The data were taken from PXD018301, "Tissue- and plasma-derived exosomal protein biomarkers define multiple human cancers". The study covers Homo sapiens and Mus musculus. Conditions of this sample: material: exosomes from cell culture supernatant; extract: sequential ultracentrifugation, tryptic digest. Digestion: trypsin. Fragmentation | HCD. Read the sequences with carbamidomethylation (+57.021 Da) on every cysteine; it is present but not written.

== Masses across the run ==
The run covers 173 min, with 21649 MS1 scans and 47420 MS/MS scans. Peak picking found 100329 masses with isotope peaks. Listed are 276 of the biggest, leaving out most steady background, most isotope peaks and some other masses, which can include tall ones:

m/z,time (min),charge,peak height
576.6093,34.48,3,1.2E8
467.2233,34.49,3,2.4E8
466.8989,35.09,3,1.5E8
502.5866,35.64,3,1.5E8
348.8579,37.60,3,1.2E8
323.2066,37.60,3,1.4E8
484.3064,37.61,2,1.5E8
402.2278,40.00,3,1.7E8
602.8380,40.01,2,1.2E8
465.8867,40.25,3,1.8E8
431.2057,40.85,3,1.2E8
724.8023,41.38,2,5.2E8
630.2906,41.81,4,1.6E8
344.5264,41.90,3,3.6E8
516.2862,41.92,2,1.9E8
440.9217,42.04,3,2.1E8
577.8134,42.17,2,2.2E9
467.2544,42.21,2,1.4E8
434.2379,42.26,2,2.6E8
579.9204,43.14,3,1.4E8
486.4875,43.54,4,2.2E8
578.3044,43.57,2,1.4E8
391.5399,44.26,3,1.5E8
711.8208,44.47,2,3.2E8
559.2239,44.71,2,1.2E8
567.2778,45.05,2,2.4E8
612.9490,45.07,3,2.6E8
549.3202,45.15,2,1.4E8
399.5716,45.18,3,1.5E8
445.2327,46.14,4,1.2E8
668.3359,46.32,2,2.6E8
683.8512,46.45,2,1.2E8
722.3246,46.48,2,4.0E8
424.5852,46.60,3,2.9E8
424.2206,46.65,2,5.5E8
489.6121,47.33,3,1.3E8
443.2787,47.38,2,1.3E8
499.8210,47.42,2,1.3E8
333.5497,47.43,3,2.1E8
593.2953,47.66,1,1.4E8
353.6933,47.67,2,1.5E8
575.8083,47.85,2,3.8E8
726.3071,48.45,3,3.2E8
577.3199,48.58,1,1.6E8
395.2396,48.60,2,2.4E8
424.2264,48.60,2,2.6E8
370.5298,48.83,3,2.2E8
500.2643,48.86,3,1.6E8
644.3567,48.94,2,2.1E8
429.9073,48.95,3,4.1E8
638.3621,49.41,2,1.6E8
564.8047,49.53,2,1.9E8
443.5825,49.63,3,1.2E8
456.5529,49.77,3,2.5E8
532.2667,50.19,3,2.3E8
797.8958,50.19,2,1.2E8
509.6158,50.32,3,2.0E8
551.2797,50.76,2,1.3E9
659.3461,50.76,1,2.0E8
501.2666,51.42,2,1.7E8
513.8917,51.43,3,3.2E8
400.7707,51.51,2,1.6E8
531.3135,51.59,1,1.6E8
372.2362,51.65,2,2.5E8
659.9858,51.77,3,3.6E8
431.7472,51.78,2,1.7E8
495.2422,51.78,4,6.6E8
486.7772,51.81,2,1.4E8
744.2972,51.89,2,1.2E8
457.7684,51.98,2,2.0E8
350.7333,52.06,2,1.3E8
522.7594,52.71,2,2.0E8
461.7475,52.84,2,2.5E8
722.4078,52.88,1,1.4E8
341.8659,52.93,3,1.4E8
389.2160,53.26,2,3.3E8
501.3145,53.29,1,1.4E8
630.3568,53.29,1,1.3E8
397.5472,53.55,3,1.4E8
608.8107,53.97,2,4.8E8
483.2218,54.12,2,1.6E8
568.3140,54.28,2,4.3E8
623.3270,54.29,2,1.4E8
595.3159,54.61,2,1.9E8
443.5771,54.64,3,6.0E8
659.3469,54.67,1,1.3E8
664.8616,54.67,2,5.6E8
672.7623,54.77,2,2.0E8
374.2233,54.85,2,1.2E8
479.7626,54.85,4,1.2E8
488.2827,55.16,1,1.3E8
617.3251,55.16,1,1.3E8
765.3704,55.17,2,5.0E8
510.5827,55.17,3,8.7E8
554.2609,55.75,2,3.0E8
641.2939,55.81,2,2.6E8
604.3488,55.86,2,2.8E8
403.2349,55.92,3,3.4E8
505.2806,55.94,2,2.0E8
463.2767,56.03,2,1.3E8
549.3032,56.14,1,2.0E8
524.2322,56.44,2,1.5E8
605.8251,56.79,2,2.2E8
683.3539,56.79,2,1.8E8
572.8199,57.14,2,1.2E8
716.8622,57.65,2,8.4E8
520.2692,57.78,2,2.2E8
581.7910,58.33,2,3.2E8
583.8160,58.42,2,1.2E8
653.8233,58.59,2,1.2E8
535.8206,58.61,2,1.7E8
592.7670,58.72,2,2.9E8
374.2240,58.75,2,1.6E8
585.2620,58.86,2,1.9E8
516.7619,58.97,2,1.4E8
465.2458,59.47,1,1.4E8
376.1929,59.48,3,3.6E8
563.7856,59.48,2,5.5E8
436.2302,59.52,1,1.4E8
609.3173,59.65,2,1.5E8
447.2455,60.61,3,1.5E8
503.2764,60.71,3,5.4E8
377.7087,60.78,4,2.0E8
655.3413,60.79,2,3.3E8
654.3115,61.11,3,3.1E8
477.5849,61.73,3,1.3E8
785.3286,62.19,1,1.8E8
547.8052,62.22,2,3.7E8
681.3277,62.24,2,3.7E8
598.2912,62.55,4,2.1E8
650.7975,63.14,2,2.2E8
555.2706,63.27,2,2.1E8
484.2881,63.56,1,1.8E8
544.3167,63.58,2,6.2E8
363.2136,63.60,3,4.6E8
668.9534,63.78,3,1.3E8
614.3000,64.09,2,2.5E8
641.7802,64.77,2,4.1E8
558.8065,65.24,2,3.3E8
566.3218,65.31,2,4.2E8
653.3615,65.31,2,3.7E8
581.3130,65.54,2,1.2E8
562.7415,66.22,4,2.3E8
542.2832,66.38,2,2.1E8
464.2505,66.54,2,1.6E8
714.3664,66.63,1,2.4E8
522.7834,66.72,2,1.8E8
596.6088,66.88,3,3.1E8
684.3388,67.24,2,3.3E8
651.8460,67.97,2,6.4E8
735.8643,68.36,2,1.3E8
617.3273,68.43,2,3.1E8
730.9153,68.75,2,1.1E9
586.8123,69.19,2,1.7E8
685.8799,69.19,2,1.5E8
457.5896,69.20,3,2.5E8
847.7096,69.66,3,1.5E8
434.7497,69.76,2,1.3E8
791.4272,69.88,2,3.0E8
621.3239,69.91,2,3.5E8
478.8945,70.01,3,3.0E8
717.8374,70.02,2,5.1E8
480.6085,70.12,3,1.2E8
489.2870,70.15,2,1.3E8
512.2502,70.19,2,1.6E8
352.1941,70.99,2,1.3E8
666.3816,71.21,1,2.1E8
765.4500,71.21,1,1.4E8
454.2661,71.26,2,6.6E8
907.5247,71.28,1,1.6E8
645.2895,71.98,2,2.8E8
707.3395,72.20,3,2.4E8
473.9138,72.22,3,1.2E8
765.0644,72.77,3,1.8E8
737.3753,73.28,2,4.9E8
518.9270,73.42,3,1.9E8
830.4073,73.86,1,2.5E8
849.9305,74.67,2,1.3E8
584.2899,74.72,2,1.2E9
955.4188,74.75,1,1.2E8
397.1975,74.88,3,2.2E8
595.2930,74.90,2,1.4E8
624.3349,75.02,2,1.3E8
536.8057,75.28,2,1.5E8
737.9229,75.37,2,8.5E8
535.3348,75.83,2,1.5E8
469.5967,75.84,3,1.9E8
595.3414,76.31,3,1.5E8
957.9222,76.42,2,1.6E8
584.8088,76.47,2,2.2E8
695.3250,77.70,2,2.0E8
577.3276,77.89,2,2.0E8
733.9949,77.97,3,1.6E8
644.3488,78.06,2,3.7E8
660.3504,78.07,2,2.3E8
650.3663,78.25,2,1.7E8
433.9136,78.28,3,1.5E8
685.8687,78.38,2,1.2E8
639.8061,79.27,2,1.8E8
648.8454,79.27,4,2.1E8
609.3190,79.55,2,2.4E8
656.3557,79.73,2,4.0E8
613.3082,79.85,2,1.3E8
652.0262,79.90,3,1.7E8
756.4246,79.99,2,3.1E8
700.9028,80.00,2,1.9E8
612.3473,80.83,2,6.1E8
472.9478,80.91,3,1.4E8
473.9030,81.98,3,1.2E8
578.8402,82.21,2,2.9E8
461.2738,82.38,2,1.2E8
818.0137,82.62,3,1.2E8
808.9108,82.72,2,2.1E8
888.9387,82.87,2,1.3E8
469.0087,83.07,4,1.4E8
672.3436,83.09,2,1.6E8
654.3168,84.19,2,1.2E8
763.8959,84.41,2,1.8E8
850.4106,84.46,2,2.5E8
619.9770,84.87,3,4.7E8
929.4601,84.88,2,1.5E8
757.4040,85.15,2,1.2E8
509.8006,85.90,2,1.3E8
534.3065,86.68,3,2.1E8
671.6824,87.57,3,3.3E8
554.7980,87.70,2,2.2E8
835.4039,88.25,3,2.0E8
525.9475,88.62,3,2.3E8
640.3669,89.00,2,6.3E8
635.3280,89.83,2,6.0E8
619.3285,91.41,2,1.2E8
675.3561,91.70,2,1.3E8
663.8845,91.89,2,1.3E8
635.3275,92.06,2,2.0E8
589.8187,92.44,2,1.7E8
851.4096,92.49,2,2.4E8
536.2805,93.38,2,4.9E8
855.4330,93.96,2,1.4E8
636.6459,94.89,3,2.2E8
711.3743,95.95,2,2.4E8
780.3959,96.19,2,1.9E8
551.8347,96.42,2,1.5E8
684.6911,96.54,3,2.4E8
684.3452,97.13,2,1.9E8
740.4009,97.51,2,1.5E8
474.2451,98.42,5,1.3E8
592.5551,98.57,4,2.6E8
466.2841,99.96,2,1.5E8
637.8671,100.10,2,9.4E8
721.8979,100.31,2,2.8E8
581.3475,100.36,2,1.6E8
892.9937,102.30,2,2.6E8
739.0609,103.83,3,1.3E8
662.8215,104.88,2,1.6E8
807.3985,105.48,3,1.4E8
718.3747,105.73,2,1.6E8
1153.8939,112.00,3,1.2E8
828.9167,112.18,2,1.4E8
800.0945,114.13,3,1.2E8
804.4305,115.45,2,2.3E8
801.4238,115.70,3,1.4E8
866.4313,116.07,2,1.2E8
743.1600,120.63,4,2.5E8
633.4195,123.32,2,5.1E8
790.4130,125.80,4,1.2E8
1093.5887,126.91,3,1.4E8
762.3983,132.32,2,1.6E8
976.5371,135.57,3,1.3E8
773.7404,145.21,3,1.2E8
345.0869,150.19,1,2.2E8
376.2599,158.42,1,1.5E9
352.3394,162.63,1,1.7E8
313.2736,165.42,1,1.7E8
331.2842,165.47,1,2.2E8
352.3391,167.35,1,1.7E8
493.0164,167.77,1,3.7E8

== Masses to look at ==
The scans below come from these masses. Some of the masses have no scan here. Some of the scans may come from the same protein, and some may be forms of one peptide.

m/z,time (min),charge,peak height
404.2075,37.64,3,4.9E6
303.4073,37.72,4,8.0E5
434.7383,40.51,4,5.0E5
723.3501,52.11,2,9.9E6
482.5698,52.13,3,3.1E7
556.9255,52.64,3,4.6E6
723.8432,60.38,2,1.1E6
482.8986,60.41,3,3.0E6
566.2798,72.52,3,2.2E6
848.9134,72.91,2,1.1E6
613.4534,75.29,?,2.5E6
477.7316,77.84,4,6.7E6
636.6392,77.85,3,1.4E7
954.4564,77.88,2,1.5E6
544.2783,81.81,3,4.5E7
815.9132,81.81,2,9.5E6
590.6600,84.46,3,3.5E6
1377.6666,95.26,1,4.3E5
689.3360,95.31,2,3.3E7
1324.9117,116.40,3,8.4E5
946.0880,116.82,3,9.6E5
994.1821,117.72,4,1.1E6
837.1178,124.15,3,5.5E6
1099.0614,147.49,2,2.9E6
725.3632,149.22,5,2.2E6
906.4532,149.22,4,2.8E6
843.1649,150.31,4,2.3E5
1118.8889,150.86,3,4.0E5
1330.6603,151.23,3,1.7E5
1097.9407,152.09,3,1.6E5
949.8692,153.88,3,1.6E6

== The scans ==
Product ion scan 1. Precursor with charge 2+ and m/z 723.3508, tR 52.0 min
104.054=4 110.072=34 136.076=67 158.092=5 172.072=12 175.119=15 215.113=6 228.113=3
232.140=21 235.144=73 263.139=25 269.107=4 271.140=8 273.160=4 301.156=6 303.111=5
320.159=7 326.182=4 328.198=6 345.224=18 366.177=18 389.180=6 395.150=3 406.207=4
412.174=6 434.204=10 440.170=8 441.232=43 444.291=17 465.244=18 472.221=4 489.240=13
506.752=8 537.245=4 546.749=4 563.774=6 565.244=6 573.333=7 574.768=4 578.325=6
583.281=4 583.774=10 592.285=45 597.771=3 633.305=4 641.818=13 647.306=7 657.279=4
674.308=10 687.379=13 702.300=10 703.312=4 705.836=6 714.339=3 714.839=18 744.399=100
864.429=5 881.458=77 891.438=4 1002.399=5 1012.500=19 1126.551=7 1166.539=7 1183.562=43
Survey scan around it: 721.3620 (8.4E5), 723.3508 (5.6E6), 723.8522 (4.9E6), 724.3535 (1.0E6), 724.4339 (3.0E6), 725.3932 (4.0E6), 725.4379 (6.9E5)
Best candidate: YVGNMHGNEVLGR [confident, 99%]
Source protein: Carboxypeptidase N catalytic chain (Cpn1, Q9JJN5, Mus musculus)
Peak identities:
y7	744.399
y8	881.458
a2	235.144
immonium Y	136.076
y11²⁺	592.285
y8²⁺	441.232
y11	1183.562
immonium H	110.072
b2	263.139
y2	232.140
y9	1012.500
parent-NH3²⁺	714.839
y3	345.224
y4	444.291
y1	175.119
y6	687.379
y12²⁺	641.818
int. GN	172.072
y11-NH3²⁺	583.774
b4	434.204
b6	702.300
a6	674.308
int. VGN	271.140
int. GNMH	440.170
y9²⁺	506.752
y5	573.333
y11-NH3	1166.539
b3	320.159
y10	1126.551
y2-NH3	215.113
y10²⁺	563.774
b5	565.244
y3-NH3	328.198
y1-NH3	158.092
y8-NH3	864.429
int. GNM	303.111
immonium M	104.054
a5	537.245
y12-NH3²⁺	633.305
int. MH	269.107
a4	406.207
y11-H2O²⁺	583.281
parent-H2O²⁺	714.339

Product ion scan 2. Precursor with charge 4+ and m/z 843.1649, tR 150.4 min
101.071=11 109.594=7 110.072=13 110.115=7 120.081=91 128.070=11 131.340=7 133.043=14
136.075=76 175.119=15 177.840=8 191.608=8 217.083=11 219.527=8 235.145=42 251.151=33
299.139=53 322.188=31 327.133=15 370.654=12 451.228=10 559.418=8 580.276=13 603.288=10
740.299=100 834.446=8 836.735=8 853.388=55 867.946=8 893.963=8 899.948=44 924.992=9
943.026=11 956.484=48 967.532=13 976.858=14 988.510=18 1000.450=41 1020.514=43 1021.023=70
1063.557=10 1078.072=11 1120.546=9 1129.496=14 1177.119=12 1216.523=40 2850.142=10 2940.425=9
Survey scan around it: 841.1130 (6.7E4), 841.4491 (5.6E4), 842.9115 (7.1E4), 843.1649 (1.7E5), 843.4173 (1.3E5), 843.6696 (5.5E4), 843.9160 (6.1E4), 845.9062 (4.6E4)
Best candidate: YVGNM(ox)HGNEVLGRELLLQLSEFLCEEFR at M+1 [likely, 80%]; else YVGNMH(ox)GNEVLGRELLLQLSEFLCEEFR at M+1 [unlikely, 5%]
The peaks do not settle the modification site.
Source protein: Carboxypeptidase N catalytic chain (Cpn1, Q9JJN5, Mus musculus)
Peak identities (best match):
y5	740.299
immonium F	120.081
immonium Y	136.075
b18²⁺ M+1	1021.023
y6	853.388
b17²⁺	956.484
b16²⁺	899.948
b18²⁺	1020.514
a2	235.145
y7	1000.450
y9	1216.523
y2	322.188
y1	175.119
y8	1129.496
immonium C(cam)	133.043
y4	580.276
immonium H	110.072
y5²⁺	370.654
immonium Q	101.071
int. SE	217.083
y3	451.228

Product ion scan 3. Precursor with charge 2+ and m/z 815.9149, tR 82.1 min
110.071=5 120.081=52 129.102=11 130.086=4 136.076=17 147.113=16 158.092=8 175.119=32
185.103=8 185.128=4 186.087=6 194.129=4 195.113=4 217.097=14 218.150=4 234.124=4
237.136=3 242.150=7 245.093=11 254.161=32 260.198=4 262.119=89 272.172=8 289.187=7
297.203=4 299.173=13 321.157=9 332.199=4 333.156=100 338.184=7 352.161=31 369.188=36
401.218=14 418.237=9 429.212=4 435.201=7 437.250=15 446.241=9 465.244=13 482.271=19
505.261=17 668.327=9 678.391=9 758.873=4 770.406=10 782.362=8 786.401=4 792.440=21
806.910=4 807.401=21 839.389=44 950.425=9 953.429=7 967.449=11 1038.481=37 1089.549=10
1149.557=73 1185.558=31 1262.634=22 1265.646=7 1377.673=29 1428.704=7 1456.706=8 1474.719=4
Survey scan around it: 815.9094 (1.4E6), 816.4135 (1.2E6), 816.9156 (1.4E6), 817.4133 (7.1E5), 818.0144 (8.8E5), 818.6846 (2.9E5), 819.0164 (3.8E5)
Best candidate: PRDIPVNPMCIYR [confident, 99%]
Source protein: Antithrombin-III (SERPINC1, P41361, Bos taurus), a common contaminant
Peak identities:
y9	1149.557
y6	839.389
b3	369.188
b2	254.161
y1	175.119
b3-NH3	352.161
y11	1377.673
y10	1262.634
b7	792.440
parent-NH3²⁺	807.401
b4	482.271
immonium Y	136.076
b4-NH3	465.244
b6	678.391
y2-NH3	321.157
y1-NH3	158.092
b12	1456.706
y2	338.184
y7	953.429
a12	1428.704
parent-H2O²⁺	806.910
y12-NH3²⁺	758.873
b2-NH3	237.136

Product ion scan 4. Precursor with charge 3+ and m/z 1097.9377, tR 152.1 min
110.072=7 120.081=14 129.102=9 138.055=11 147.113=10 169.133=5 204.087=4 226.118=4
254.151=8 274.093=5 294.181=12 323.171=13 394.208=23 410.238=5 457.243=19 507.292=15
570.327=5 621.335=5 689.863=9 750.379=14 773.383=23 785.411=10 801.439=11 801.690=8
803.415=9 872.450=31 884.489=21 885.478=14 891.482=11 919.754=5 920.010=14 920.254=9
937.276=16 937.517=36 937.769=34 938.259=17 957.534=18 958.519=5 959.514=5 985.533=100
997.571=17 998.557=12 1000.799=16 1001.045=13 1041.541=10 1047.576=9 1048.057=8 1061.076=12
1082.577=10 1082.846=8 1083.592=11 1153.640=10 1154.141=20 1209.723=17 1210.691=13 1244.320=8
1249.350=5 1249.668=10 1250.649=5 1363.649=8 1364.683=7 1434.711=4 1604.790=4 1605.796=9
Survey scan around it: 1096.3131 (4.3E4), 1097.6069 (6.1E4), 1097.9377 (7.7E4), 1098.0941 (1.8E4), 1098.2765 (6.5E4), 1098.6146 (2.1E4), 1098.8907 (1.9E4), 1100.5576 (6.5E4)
Best candidate: TEGRITDVIPPQAINEFTVLVLVNTIYFK at M+1 [probable, 85%]; else TEGRITDVIPPQAIN(deam)EFTVLVLVNTIYFK [unlikely, 5%]
Either deamidation, or the instrument picked a heavier isotope.
Source protein: Antithrombin-III (SERPINC1, P41361, Bos taurus), a common contaminant
Peak identities (best match):
b9	985.533
b8	872.450
b7	773.383
int. PPQA	394.208
y7	884.489
y20²⁺ M+1	1154.141
y3	457.243
a9	957.534
y8	997.571
y10	1209.723
int. PPQAI	507.292
immonium F	120.081
int. PPQ	323.171
y2	294.181
y15-H2O²⁺	891.482
y20²⁺	1153.640
y1	147.113
y6	785.411
b10	1082.577
b19²⁺	1041.541
y1-H2O	129.102
y18-H2O²⁺	1047.576
b13²⁺	689.863
y18-NH3²⁺	1048.057
y4	570.327
int. PQAI	410.238
int. PPQAIN	621.335
int. PQ	226.118

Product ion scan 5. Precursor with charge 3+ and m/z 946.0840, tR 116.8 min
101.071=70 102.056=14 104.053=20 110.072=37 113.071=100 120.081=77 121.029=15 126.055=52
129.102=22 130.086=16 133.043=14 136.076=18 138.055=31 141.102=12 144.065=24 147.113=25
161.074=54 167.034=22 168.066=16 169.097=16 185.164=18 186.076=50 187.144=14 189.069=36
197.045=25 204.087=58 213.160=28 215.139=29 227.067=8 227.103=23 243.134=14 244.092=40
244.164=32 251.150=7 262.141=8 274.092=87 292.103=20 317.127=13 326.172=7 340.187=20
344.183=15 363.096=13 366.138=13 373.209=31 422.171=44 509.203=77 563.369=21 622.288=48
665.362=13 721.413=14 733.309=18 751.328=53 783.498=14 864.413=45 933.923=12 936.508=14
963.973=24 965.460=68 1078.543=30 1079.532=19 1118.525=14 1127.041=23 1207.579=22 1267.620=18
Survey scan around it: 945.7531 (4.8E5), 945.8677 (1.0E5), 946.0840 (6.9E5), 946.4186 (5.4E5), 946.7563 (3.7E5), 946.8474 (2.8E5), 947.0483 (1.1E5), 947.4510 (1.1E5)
Best candidate: GMQDFNYLHTNCFEITLELSCDK at M+1 [likely, 80%]; else GMQDFN(deam)YLHTNCFEITLELSCDK [unlikely, 15%]
Either deamidation, or the instrument picked a heavier isotope.
Source protein: Carboxypeptidase N catalytic chain (Cpn1, Q9JJN5, Mus musculus)
Peak identities (best match):
immonium F	120.081
y4	509.203
immonium Q	101.071
y8	965.460
a2	161.074
y6	751.328
y5	622.288
y7	864.413
y3	422.171
immonium H	110.072
b2	189.069
y9	1078.543
y1	147.113
y10	1207.579
y1-H2O	129.102
immonium M	104.053
immonium Y	136.076
y1-NH3	130.086
int. EIT	344.183
immonium C(cam)	133.043
immonium E	102.056
b3	317.127
int. SCD	363.096
y15²⁺	933.923
y2	262.141
int. EIT-H2O	326.172

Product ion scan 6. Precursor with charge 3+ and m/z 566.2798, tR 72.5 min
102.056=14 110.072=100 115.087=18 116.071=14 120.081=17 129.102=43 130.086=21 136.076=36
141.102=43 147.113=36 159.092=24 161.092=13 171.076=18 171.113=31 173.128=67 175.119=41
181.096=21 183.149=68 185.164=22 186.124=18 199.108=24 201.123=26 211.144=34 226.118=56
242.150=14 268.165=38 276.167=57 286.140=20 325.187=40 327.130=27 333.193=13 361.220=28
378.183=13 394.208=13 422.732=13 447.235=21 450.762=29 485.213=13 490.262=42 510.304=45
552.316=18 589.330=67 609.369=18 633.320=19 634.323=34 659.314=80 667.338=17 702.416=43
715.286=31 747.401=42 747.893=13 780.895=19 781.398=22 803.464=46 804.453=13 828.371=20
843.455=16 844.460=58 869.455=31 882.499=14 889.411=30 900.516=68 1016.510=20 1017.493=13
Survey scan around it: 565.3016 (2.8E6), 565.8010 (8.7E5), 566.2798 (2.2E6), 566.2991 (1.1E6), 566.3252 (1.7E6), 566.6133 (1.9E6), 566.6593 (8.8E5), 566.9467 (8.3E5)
Best candidate: N(deam)GGPNHHLPLPDNWK [probable, 90%]; else NGGPN(deam)HHLPLPDNWK [unlikely, 5%]
The peaks do not settle the modification site.
Source protein: Carboxypeptidase N catalytic chain (Cpn1, Q9JJN5, Mus musculus)
Peak identities (best match):
immonium H	110.072
y5	659.314
y1-H2O	129.102
y1	147.113
b7	715.286
y7	869.455
b4	327.130
immonium W	159.092
y3	447.235
y1-NH3	130.086
b8	828.371
y2	333.193

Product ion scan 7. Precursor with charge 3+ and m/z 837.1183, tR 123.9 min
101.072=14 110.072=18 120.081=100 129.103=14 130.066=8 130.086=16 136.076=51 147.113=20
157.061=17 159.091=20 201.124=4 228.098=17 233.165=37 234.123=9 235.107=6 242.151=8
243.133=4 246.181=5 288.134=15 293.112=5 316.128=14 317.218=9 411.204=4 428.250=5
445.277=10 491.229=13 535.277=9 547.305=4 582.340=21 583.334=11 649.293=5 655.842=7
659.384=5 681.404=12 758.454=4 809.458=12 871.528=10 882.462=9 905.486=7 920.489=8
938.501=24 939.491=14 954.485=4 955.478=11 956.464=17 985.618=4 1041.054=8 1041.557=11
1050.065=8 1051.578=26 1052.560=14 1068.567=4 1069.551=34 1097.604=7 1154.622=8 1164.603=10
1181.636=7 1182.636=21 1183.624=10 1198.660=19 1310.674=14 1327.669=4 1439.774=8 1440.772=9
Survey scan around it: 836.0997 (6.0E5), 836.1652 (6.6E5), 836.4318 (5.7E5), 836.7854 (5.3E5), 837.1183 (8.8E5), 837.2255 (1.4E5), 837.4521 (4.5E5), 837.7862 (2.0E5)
Best candidate: EWLGNREALIQFLEQVHQGIK at M+1 [probable, 95%]
Source protein: Carboxypeptidase N catalytic chain (Cpn1, Q9JJN5, Mus musculus)
Peak identities:
immonium F	120.081
b9	1069.551
y9	1051.578
y8	938.501
y5	582.340
b10	1182.636
immonium W	159.091
y1	147.113
y10	1198.660
immonium H	110.072
b8	956.464
y1-NH3	130.086
a2	288.134
b11	1310.674
y1-H2O	129.103
immonium Q	101.072
b2	316.128
y7	809.458
y6	681.404
b16-NH3²⁺	955.478
b10-H2O	1164.603
y4	445.277
b9²⁺	535.277
y12 M+1	1440.772
y3	317.218
y8-H2O	920.489
int. IQ	242.151
y12	1439.774
b11²⁺	655.842
b20²⁺	1181.636
y4-NH3	428.250
int. LE	243.133
b3-H2O	411.204

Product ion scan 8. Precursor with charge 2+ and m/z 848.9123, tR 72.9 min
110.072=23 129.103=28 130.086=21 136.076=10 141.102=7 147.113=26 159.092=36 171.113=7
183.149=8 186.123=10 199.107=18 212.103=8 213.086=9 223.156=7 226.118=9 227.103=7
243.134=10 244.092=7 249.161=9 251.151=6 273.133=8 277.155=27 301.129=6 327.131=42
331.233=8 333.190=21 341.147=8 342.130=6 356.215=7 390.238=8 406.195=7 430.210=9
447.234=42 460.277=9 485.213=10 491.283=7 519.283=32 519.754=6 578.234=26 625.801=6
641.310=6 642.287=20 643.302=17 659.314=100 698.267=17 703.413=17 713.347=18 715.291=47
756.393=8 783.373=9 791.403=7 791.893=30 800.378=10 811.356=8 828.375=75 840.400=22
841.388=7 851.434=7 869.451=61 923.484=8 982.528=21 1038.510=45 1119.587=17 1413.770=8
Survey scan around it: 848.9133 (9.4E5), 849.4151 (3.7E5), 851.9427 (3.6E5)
Same neutral mass as scan 6, at another charge and at about the same time. Shared peaks include that scan's b4, b7, b8, y1, y2, y3, y5 and y7.
Best candidate: N(deam)GGPNHHLPLPDNWK [likely, 70%]; else NGGPN(deam)HHLPLPDNWK [unlikely, 20%]
The peaks do not settle the modification site.
Source protein: Carboxypeptidase N catalytic chain (Cpn1, Q9JJN5, Mus musculus)
Peak identities (best match):
y5	659.314
b8	828.375
y7	869.451
b7	715.291
b10	1038.510
y3	447.234
b4	327.131
immonium W	159.092
y1-H2O	129.103
y1	147.113
b6	578.234
immonium H	110.072
parent-NH3²⁺	840.400
y1-NH3	130.086
y8	982.528
y2	333.190
y5-NH3	642.287
b7-NH3	698.267
y9	1119.587
a8	800.378
y3-NH3	430.210
int. PD	213.086
b8-NH3	811.356
int. PN	212.103
int. NW-CO	273.133
y14²⁺	791.403
y7-H2O	851.434
int. HL-CO	223.156
b12²⁺	625.801
int. NW	301.129
y5-H2O	641.310
b10²⁺	519.754
int. HL	251.151

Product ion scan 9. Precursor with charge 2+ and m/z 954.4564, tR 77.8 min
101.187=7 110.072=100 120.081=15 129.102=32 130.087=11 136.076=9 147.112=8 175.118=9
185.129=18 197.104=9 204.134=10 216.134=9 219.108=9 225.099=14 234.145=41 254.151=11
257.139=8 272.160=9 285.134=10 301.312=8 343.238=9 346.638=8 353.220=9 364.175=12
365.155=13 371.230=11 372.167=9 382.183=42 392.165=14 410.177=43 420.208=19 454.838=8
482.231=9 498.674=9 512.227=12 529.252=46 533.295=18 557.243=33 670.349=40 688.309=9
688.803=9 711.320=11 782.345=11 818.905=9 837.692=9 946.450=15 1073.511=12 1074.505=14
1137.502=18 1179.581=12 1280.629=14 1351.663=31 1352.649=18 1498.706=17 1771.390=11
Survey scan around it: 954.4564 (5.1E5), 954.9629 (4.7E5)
Best candidate: ANSHFATAFYQHLADSK [confident, 99%]
Source protein: Antithrombin-III (SERPINC1, P41361, Bos taurus), a common contaminant
Peak identities:
immonium H	110.072
a5	529.252
b4	410.177
a4	382.183
y2	234.145
y6	670.349
b5	557.243
y1-H2O	129.102
y12	1351.663
y4	420.208
int. LA	185.129
y5	533.295
y13	1498.706
immonium F	120.081
b4-H2O	392.165
int. SH	225.099
y11	1280.629
y10	1179.581
b8-H2O	782.345
y1-NH3	130.087
b7-H2O	711.320
int. HF	285.134
int. SH-CO	197.104
b12²⁺	688.309
y2-H2O	216.134
int. SHF	372.167
immonium Y	136.076
y1	147.112
int. HF-CO	257.139

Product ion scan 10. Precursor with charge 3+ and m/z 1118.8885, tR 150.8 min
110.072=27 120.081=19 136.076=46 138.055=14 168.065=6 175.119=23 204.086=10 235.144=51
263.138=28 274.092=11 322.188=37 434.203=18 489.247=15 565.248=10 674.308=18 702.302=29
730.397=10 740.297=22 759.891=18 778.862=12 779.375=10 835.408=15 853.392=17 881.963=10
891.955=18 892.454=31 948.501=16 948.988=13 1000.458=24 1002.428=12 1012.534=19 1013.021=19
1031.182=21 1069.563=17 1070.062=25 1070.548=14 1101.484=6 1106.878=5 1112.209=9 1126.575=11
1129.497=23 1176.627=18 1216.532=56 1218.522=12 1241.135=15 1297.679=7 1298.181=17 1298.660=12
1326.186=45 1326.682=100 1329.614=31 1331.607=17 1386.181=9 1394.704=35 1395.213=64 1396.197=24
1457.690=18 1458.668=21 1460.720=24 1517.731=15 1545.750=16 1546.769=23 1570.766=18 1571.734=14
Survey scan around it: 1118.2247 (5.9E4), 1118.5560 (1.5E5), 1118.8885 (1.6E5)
Best candidate: YVGNMHGNEVLGRELLLQ(deam)LSEFLCEEFR at M+1 [possible, 45%]; else YVGNMHGNEVLGRELLLQLSEFLCEEFR at M+2 [possible, 45%]
Either deamidation, or the instrument picked a heavier isotope.
Source protein: Carboxypeptidase N catalytic chain (Cpn1, Q9JJN5, Mus musculus)
Peak identities (best match):
y22²⁺	1326.682
y23²⁺	1395.213
y9	1216.532
a2	235.144
immonium Y	136.076
y2	322.188
b16²⁺ M+1	892.454
y10	1329.614
b6	702.302
b2	263.138
immonium H	110.072
b19²⁺ M+1	1070.062
y7	1000.458
y24²⁺	1460.720
y8	1129.497
y1	175.119
y5	740.297
y11	1458.668
immonium F	120.081
b18²⁺	1013.021
a6	674.308
y19²⁺	1176.627
b4	434.203
b16²⁺	891.955
b19²⁺	1069.563
y21²⁺	1298.181
y6	853.392
b17²⁺	948.501
y25²⁺	1517.731
b15²⁺	835.408
y20²⁺	1241.135
y12	1571.734
y17²⁺	1070.548
b23-H2O²⁺	1298.660
b14²⁺	778.862
b9	1002.428
b5	565.248
y23-H2O²⁺	1386.181
b10	1101.484

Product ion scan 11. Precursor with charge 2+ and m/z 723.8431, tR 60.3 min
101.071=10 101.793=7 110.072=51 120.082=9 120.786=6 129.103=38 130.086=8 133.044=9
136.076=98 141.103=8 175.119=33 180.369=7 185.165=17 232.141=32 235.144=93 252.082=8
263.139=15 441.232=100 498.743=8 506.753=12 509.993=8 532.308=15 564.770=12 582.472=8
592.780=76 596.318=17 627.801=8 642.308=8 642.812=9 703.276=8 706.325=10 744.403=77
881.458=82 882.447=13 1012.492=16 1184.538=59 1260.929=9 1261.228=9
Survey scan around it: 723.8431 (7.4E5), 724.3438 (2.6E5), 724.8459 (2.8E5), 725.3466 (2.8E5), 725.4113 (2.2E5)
Compared with scan 1, the neutral mass is about 0.98 Da heavier. Shared peaks include that scan's b2, y1, y2, y7, y8, y8²⁺, y9 and y9²⁺. Shifted by that mass, divided by the ion's charge: that scan's b6 to 703.276, y11 to 1184.538, y11²⁺ to 592.780, y12²⁺ to 642.308.
Best candidate: YVGN(deam)MHGNEVLGR [confident, 98%]
Source protein: Carboxypeptidase N catalytic chain (Cpn1, Q9JJN5, Mus musculus)
Peak identities:
y8²⁺	441.232
immonium Y	136.076
a2	235.144
y8	881.458
y7	744.403
y11²⁺	592.780
y11	1184.538
immonium H	110.072
y1	175.119
y2	232.141
y9	1012.492
b2	263.139
y9²⁺	506.753
y12²⁺ M+1	642.812
y12²⁺	642.308
b6	703.276

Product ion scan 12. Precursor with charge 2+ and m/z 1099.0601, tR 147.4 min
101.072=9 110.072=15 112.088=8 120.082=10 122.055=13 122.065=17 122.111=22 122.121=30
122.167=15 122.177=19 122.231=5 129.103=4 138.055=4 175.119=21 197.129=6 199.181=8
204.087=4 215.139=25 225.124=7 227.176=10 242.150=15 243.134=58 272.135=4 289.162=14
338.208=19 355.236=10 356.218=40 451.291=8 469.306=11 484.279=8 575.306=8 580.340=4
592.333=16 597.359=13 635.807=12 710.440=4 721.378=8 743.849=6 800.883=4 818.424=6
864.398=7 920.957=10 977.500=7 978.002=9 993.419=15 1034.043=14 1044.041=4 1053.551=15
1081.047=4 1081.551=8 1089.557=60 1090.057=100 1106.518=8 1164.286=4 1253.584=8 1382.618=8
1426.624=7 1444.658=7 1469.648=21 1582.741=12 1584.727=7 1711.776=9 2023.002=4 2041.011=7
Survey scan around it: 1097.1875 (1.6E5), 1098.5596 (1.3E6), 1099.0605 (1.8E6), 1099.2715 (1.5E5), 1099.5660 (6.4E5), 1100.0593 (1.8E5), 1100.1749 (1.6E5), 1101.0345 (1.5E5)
Best candidate: ELLLQLSEFLCEEFRNR at M+1 [confident, 99%]
Source protein: Carboxypeptidase N catalytic chain (Cpn1, Q9JJN5, Mus musculus)
Peak identities:
parent-NH3²⁺	1090.057
parent-H2O²⁺	1089.557
b2	243.134
b3	356.218
a2	215.139
y11-NH3	1469.648
y1	175.119
b3-H2O	338.208
y4	592.333
y7-NH3	993.419
int. LQ	242.150
y16²⁺	1034.043
y2	289.162
b5	597.359
y12-NH3	1582.741
y9²⁺	635.807
b4	469.306
int. LL	227.176
y14²⁺	920.957
immonium F	120.082
int. LLQ	355.236
y15²⁺ M+1	978.002
immonium Q	101.072
y10-NH3	1382.618
int. LL-CO	199.181
b4-H2O	451.291
y4-NH3	575.306
y8-NH3	1106.518
immonium R-NH3	112.088
y5	721.378
y9-NH3	1253.584
y15²⁺	977.500
b2-H2O	225.124
y13²⁺	864.398
y11²⁺	743.849
b5-NH3	580.340
y2-NH3	272.135
b6	710.440

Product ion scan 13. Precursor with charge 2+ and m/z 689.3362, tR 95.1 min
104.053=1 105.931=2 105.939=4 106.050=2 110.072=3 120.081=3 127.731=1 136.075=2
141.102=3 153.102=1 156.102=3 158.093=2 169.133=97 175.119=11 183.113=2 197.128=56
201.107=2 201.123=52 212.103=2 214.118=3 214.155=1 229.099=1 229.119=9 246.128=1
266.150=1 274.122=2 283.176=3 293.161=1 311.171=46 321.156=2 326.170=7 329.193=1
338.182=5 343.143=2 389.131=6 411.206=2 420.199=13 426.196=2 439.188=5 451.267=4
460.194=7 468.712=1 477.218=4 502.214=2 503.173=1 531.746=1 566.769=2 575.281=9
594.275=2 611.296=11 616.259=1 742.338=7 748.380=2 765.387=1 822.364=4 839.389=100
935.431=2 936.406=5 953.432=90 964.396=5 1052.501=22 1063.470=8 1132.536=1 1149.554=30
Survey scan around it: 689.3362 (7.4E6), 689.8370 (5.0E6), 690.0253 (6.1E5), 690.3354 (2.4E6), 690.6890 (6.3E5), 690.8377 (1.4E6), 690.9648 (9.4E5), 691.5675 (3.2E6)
Against scan 3, the neutral mass is about 253.16 Da lighter. Recurring here: scan 3's y1, y2, y6, y7 and y9. Moved by the same mass: that scan's b4 to 229.119 (b2 here).
Best candidate: DIPVNPMCIYR [confident, 99%]
Source protein: Antithrombin-III (SERPINC1, P41361, Bos taurus), a common contaminant
Peak identities:
y6	839.389
int. PV-CO	169.133
y7	953.432
int. PV	197.128
a2	201.123
int. PVN	311.171
y9	1149.554
y8	1052.501
y6²⁺	420.199
y4	611.296
y1	175.119
y9²⁺	575.281
b2	229.119
y5	742.338
b3	326.170
int. PMC	389.131
y7-NH3	936.406
y2	338.182
y6-NH3	822.364
y7²⁺	477.218
y3	451.267
int. VN	214.118
int. PMCI	502.214
y2-NH3	321.156
y9-NH3²⁺	566.769
int. PM-CO	201.107
immonium Y	136.075
int. NPM	343.143
y1-NH3	158.093
int. NP	212.103
y4-NH3	594.275
int. CI	274.122
int. CI-CO	246.128
int. PM	229.099
immonium M	104.053
y9-NH3	1132.536
int. NPMC	503.173

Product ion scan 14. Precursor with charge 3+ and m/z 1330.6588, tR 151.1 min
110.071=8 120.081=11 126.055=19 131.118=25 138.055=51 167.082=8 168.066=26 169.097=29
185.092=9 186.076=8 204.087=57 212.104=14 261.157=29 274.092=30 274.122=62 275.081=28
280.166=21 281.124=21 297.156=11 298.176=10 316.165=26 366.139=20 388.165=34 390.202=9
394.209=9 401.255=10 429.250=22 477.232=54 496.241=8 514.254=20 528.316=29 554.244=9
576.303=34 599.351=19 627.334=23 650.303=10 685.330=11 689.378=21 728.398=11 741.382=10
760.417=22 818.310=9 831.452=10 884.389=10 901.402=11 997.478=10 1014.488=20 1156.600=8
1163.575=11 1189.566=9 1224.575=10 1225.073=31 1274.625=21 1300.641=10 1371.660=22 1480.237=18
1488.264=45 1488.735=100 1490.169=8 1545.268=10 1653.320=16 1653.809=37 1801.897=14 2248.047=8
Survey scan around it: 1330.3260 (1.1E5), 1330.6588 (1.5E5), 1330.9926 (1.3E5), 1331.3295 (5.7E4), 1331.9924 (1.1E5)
Best candidate: LCNPSLSELPAFLVAEGGLN(deam)SGFMIAHCTAAALVSENK [likely, 75%]; else something unlisted [unlikely, 25%]
Source protein: Histidine ammonia-lyase (HAL, P42357), if the peptide is right
Peak identities:
y29²⁺	1488.735
b2	274.122
y4	477.232
y32²⁺ M+1	1653.809
y5	576.303
b3	388.165
y24²⁺	1225.073
y2	261.157
int. PA	169.097
int. PAFLV	528.316
int. CN	275.081
int. PAF	316.165
int. PSLSEL	627.334
y7	760.417
int. LPAF	429.250
y13	1371.660
y6	689.378
int. PSL-H2O	280.166
y25²⁺	1274.625
b9	1014.488
int. PSLSE	514.254
y29-NH3²⁺	1480.237
y32²⁺	1653.320
int. NP	212.104
y35²⁺	1801.897
b6	685.330
b8	901.402
y11	1163.575
immonium F	120.081
y30²⁺	1545.268
y12	1300.641
y8	831.452
b9-NH3	997.478
b8-NH3	884.389
int. PSL	298.176
b5-H2O	554.244
y3	390.202
y23²⁺	1189.566
int. PS	185.092
int. PS-H2O	167.082
immonium H	110.071

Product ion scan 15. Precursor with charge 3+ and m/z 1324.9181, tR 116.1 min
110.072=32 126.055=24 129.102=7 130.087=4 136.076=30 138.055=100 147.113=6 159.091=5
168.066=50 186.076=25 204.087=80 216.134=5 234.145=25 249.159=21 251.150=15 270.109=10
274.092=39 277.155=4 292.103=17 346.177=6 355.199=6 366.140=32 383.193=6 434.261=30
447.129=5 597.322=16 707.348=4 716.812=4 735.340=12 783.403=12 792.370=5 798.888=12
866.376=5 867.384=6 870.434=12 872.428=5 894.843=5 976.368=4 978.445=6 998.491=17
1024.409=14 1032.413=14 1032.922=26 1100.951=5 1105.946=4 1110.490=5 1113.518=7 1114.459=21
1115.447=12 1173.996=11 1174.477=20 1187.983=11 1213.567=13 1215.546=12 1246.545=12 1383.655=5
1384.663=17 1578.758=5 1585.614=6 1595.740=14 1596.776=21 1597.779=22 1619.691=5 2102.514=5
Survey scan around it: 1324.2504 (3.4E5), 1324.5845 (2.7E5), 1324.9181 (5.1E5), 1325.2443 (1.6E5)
Best candidate: VYSYAHGWM(ox)HQGWNCGDYFPDGITN(deam)GASWYSLSK at M+1 [probable, 90%]
Source protein: Carboxypeptidase N catalytic chain (Cpn1, Q9JJN5, Mus musculus)
Peak identities:
immonium H	110.072
y4	434.261
immonium Y	136.076
y2	234.145
y15 M+1	1597.779
y15	1596.776
y9	998.491
y13	1384.663
y5	597.322
b17-H2O²⁺	1024.409
y15²⁺	798.888
y6	783.403
y7	870.434
int. PDG	270.109
y10	1113.518
y1-H2O	129.102
y1	147.113
b14²⁺	867.384
y6-H2O²⁺	383.193
immonium W	159.091
int. NCGD	447.129
y2-H2O	216.134
y16²⁺	872.428
y15-H2O	1578.758
b13	1619.691
b18-H2O²⁺	1105.946
y1-NH3	130.087

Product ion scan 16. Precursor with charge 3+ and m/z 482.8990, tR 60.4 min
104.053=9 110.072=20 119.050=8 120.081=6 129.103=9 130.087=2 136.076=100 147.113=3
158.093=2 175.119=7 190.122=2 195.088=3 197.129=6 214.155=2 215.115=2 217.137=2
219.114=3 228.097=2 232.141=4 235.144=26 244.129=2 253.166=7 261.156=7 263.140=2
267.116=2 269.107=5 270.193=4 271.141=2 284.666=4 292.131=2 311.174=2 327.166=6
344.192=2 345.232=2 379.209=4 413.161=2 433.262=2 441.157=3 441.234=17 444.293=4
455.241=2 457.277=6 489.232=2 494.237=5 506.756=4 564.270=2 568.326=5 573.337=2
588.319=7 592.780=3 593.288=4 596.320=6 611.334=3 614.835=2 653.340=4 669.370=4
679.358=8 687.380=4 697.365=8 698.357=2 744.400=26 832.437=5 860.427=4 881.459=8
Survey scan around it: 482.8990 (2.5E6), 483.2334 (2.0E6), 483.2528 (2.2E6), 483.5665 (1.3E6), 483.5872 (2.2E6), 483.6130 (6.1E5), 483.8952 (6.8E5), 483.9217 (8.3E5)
Same neutral mass as scan 11, in a different charge state and at about the same time. Shared peaks include scan 11's b2, y1, y2, y7, y8, y8²⁺, y9²⁺ and y11²⁺.
Best candidate: YVGN(deam)MHGNEVLGR [confident, 98%]
Source protein: Carboxypeptidase N catalytic chain (Cpn1, Q9JJN5, Mus musculus)
Peak identities:
immonium Y	136.076
a2	235.144
y7	744.400
immonium H	110.072
y8²⁺	441.234
immonium M	104.053
y8	881.459
y1	175.119
int. MH	269.107
y2	232.141
y6-H2O	669.370
y6	687.380
y9²⁺	506.756
y4	444.293
y11²⁺	592.780
int. HG	195.088
int. GN(deam)MH	441.157
y6²⁺	344.192
y10²⁺	564.270
y5	573.337
y1-NH3	158.093
b2	263.140
y2-NH3	215.115

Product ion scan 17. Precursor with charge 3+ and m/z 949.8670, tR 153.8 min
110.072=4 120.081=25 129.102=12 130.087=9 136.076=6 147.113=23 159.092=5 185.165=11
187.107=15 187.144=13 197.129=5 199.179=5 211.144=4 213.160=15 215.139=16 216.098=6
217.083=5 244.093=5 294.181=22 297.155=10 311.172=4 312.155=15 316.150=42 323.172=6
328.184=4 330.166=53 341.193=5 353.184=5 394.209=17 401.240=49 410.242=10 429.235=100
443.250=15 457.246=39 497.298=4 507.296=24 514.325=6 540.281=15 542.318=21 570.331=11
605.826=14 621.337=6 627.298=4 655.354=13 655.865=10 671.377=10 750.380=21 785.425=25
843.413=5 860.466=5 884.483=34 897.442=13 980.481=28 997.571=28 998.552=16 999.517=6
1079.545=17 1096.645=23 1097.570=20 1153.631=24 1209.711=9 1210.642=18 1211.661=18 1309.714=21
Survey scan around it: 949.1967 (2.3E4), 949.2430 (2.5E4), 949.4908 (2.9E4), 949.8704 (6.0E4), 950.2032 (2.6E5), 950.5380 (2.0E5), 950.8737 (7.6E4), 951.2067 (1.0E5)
Best candidate: ITDVIPPQAINEFTVLVLVNTIYFK [confident, 99%]
Source protein: Antithrombin-III (SERPINC1, P41361, Bos taurus), a common contaminant
Peak identities:
b4	429.235
b3	330.166
a4	401.240
int. TDV	316.150
y3	457.246
y7	884.483
y8	997.571
immonium F	120.081
y6	785.425
y20²⁺	1153.631
y9	1096.645
y1	147.113
y2	294.181
b5	542.318
int. PPQA	394.209
b2	215.139
b3-H2O	312.155
int. VI	213.160
a2	187.144
y1-H2O	129.102
int. VI-CO	185.165
y4	570.331
int. PQAI	410.242
y5	671.377
int. PQA	297.155
y1-NH3	130.087
y10	1209.711
int. NT	216.098
immonium Y	136.076
int. PPQ	323.172
a5	514.325
int. PPQAIN	621.337
int. NE	244.093
b2-H2O	197.129
int. TD	217.083
int. DVI	328.184
int. IP	211.144

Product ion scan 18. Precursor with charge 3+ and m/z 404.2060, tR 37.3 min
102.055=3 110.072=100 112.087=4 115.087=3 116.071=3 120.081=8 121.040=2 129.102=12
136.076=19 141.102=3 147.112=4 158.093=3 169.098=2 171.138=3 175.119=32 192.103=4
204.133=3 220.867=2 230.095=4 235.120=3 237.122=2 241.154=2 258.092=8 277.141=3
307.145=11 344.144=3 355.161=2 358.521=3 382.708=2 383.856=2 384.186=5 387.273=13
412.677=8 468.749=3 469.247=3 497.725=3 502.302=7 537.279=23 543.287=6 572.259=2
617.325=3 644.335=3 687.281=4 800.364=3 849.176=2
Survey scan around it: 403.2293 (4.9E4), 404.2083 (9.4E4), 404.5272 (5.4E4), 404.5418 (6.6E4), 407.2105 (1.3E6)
Best candidate: HHRYDDLVR [confident, 99%]
Source protein: Carboxypeptidase N catalytic chain (Cpn1, Q9JJN5, Mus musculus)
Peak identities:
immonium H	110.072
y1	175.119
y8²⁺	537.279
immonium Y	136.076
y3	387.273
b6²⁺	412.677
y4	502.302
immonium R-NH3	112.087
y1-NH3	158.093
y5	617.325
y8³⁺	358.521
int. DDL	344.144
y7²⁺	468.749
int. HRYD	572.259
b5²⁺	355.161

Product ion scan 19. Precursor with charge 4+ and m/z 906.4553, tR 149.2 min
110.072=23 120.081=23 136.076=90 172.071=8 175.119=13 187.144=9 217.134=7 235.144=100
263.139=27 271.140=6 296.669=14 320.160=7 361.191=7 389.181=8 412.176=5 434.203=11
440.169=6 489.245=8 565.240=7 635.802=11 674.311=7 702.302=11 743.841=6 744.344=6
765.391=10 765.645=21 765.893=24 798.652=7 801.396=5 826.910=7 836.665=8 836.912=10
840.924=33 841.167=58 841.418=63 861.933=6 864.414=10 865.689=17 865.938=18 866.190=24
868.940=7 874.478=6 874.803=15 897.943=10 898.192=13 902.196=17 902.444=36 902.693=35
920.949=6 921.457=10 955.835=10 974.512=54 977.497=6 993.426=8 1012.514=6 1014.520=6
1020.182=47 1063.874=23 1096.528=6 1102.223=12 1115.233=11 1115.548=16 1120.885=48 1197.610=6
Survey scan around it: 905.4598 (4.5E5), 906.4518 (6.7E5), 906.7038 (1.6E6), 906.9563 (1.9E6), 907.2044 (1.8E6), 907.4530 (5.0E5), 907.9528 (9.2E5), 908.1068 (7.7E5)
Compared with scan 1, this peptide measures about 2177.11 Da heavier. Recurring here: scan 1's b2, b3, b4, b5, b6 and y1.
Best candidate: YVGNMHGNEVLGRELLLQLSEFLCEEFRNR [confident, 99%]
Source protein: Carboxypeptidase N catalytic chain (Cpn1, Q9JJN5, Mus musculus)
Peak identities:
a2	235.144
immonium Y	136.076
y24³⁺	974.512
y28³⁺	1120.885
y25³⁺	1020.182
parent-NH3⁴⁺ M+1	902.444
parent-NH3⁴⁺ M+2	902.693
y28⁴⁺	840.924
b2	263.139
y29⁴⁺ M+2	866.190
y26³⁺	1063.874
immonium H	110.072
immonium F	120.081
y29⁴⁺ M+1	865.938
parent-NH3⁴⁺	902.196
y29⁴⁺	865.689
y4²⁺	296.669
y1	175.119
b6	702.302
b4	434.203
y9²⁺	635.802
y13²⁺	864.414
y14²⁺ M+1	921.457
int. GN	172.071
y7-NH3	993.426
a6	674.311
b3	320.160
y5²⁺	361.191
b5	565.240
y15²⁺	977.497
y11²⁺ M+1	744.344
int. VGN	271.140
y11²⁺	743.841
int. GNMH	440.169
b18²⁺	1012.514
y14²⁺	920.949

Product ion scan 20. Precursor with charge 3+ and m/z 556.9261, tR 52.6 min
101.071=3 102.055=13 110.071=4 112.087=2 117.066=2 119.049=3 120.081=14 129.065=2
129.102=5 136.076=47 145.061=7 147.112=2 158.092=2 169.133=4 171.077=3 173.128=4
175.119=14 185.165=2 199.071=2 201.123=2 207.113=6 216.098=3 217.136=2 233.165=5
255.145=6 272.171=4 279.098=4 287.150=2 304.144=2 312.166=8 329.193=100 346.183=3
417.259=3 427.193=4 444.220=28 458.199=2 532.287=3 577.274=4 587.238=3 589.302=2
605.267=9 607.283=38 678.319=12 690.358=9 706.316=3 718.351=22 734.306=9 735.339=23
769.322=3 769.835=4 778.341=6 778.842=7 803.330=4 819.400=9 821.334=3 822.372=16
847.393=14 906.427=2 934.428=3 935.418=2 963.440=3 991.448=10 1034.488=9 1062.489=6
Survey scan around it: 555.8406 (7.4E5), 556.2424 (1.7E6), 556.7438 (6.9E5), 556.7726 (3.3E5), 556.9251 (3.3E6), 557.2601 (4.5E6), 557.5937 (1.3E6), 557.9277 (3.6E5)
Best candidate: none found

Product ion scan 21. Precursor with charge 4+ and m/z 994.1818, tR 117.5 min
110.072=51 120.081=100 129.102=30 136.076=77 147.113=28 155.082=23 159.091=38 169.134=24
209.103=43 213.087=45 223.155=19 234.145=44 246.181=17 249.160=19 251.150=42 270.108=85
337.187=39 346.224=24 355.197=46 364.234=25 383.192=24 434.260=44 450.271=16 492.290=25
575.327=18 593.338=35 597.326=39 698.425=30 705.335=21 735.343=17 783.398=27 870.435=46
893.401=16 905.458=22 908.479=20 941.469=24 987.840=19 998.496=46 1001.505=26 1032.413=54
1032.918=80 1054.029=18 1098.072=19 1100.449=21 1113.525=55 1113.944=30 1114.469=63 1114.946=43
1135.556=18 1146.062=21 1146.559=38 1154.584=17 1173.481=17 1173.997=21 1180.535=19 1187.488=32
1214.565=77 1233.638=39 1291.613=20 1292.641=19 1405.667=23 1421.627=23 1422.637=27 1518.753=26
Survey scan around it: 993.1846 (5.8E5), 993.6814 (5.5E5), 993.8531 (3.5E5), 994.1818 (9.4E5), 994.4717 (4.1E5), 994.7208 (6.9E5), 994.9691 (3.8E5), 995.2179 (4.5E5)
Best candidate: VYSYAHGWM(ox)HQGWNCGDYFPDGITN(deam)GASWYSLSK at M+2 [probable, 90%]
Source protein: Carboxypeptidase N catalytic chain (Cpn1, Q9JJN5, Mus musculus)
Peak identities:
immonium F	120.081
int. PDG	270.108
y11	1214.565
immonium Y	136.076
y10	1113.525
immonium H	110.072
y7	870.435
y9	998.496
y4	434.260
y2	234.145
b18²⁺	1114.946
y5	597.326
immonium W	159.091
y1-H2O	129.102
y1	147.113
y6	783.398
int. PDGI	383.192
y8	941.469

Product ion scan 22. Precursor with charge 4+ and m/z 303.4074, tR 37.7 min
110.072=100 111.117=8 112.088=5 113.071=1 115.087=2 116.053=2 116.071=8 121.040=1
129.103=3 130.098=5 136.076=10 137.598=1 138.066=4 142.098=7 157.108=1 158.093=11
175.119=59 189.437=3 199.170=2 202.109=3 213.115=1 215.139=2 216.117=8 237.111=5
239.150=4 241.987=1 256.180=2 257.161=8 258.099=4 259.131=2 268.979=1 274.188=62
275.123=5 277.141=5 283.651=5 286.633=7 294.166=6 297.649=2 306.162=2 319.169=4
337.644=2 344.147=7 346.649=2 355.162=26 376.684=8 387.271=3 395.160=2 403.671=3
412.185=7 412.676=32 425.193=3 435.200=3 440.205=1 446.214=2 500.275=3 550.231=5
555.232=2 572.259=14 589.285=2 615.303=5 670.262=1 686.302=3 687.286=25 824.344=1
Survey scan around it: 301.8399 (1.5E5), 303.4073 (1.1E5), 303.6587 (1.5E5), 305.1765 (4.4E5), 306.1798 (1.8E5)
The same neutral mass as scan 18, in a different charge state and at about the same time. Recurring here: scan 18's b5²⁺, b6²⁺, y1 and y3.
Best candidate: HHRYDDLVR [confident, 99%]
Source protein: Carboxypeptidase N catalytic chain (Cpn1, Q9JJN5, Mus musculus)
Peak identities:
immonium H	110.072
y2	274.188
y1	175.119
b6²⁺	412.676
b5²⁺	355.162
int. HRYD	572.259
y1-NH3	158.093
immonium Y	136.076
b3²⁺	216.117
y2-NH3	257.161
int. DDL	344.147
int. HR	294.166
b2	275.123
immonium R-NH3	112.088
b5³⁺	237.111
b2²⁺	138.066
b6-H2O²⁺	403.671
int. RYD	435.200
y3	387.271
b5-NH3²⁺	346.649
b4²⁺	297.649
y2-H2O	256.180
y1-H2O	157.108
y2²⁺	137.598
b6	824.344

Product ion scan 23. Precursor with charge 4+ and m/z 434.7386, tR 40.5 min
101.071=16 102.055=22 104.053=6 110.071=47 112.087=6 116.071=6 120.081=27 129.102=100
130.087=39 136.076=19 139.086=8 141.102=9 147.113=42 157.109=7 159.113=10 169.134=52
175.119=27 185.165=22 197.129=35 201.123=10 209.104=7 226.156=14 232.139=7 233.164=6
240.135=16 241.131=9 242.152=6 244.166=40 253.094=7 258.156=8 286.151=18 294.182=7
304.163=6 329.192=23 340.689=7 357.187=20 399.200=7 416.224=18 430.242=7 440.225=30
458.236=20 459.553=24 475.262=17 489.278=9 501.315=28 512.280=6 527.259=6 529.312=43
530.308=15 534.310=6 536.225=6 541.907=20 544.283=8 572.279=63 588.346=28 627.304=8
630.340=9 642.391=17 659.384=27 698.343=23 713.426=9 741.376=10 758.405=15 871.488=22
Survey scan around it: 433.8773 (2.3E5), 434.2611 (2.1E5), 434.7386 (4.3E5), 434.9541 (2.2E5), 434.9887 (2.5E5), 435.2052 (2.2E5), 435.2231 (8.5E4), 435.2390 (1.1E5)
Best candidate: REATNPPVIQEEKPK [confident, 99%]
Source protein: Protein disulfide-isomerase A3 (PDIA3, P30101)
Peak identities:
y1-H2O	129.102
b5	572.279
y1	147.113
y2	244.166
y1-NH3	130.087
b4-H2O	440.225
a3	329.192
immonium E	102.055
y7	871.488
b3	357.187
b4	458.236
b2	286.151
immonium Q	101.071
y6	758.405
y2-H2O	226.156
y6-NH3	741.376
y5	630.340
a5	544.283
a2	258.156
a4	430.242
int. PPV	294.182
y4-H2O²⁺	242.152
immonium R-NH3	112.087
y9²⁺	534.310

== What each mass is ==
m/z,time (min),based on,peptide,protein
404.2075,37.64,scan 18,HHRYDDLVR,Cpn1
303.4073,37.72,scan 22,HHRYDDLVR,Cpn1
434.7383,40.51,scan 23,REATNPPVIQEEKPK,PDIA3
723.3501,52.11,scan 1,YVGNMHGNEVLGR,Cpn1
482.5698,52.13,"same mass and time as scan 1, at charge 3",YVGNMHGNEVLGR,Cpn1
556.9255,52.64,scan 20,unlabelled,-
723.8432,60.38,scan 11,YVGN(deam)MHGNEVLGR,Cpn1
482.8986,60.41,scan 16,YVGN(deam)MHGNEVLGR,Cpn1
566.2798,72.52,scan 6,N(deam)GGPNHHLPLPDNWK (site uncertain),Cpn1
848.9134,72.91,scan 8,N(deam)GGPNHHLPLPDNWK (site uncertain),Cpn1
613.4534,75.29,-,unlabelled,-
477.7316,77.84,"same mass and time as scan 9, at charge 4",ANSHFATAFYQHLADSK,"SERPINC1 of Bos taurus, a contaminant"
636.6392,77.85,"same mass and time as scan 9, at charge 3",ANSHFATAFYQHLADSK,"SERPINC1 of Bos taurus, a contaminant"
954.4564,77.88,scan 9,ANSHFATAFYQHLADSK,"SERPINC1 of Bos taurus, a contaminant"
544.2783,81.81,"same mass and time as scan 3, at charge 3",PRDIPVNPMCIYR,"SERPINC1 of Bos taurus, a contaminant"
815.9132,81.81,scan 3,PRDIPVNPMCIYR,"SERPINC1 of Bos taurus, a contaminant"
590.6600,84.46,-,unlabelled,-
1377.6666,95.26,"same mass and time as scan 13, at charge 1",DIPVNPMCIYR,"SERPINC1 of Bos taurus, a contaminant"
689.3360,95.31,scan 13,DIPVNPMCIYR,"SERPINC1 of Bos taurus, a contaminant"
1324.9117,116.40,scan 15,VYSYAHGWM(ox)HQGWNCGDYFPDGITN(deam)GASWYSLSK at M+1,Cpn1
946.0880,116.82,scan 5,GMQDFNYLHTNCFEITLELSCDK at M+1 (uncertain),Cpn1
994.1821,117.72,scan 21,VYSYAHGWM(ox)HQGWNCGDYFPDGITN(deam)GASWYSLSK at M+2,Cpn1
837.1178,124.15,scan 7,EWLGNREALIQFLEQVHQGIK at M+1,Cpn1
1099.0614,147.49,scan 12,ELLLQLSEFLCEEFRNR at M+1,Cpn1
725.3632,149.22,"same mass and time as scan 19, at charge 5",YVGNMHGNEVLGRELLLQLSEFLCEEFRNR,Cpn1
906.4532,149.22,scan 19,YVGNMHGNEVLGRELLLQLSEFLCEEFRNR,Cpn1
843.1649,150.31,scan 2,YVGNM(ox)HGNEVLGRELLLQLSEFLCEEFR at M+1 (site uncertain),Cpn1
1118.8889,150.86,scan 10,YVGNMHGNEVLGRELLLQ(deam)LSEFLCEEFR at M+1 (uncertain),Cpn1
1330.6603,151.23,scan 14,LCNPSLSELPAFLVAEGGLN(deam)SGFMIAHCTAAALVSENK (uncertain),"HAL, if the peptide is right"
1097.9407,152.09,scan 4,TEGRITDVIPPQAINEFTVLVLVNTIYFK at M+1,"SERPINC1 of Bos taurus, a contaminant"
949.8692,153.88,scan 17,ITDVIPPQAINEFTVLVLVNTIYFK,"SERPINC1 of Bos taurus, a contaminant"

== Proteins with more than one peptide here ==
- Scans 1, 2, 5, 6, 7, 8, 10, 11, 12, 15, 16, 18, 19, 21 and 22: 9 peptides of Carboxypeptidase N catalytic chain (Cpn1, Q9JJN5, Mus musculus). These scans cover residues 25-33, 81-110, 176-190, 257-313 and 323-343 of its 457 residues.
- Scans 3, 4, 9, 13 and 17: 5 peptides of Antithrombin-III (SERPINC1, P41361, Bos taurus), a common contaminant. These scans cover residues 45-57, 87-103 and 227-255 of its 465 residues.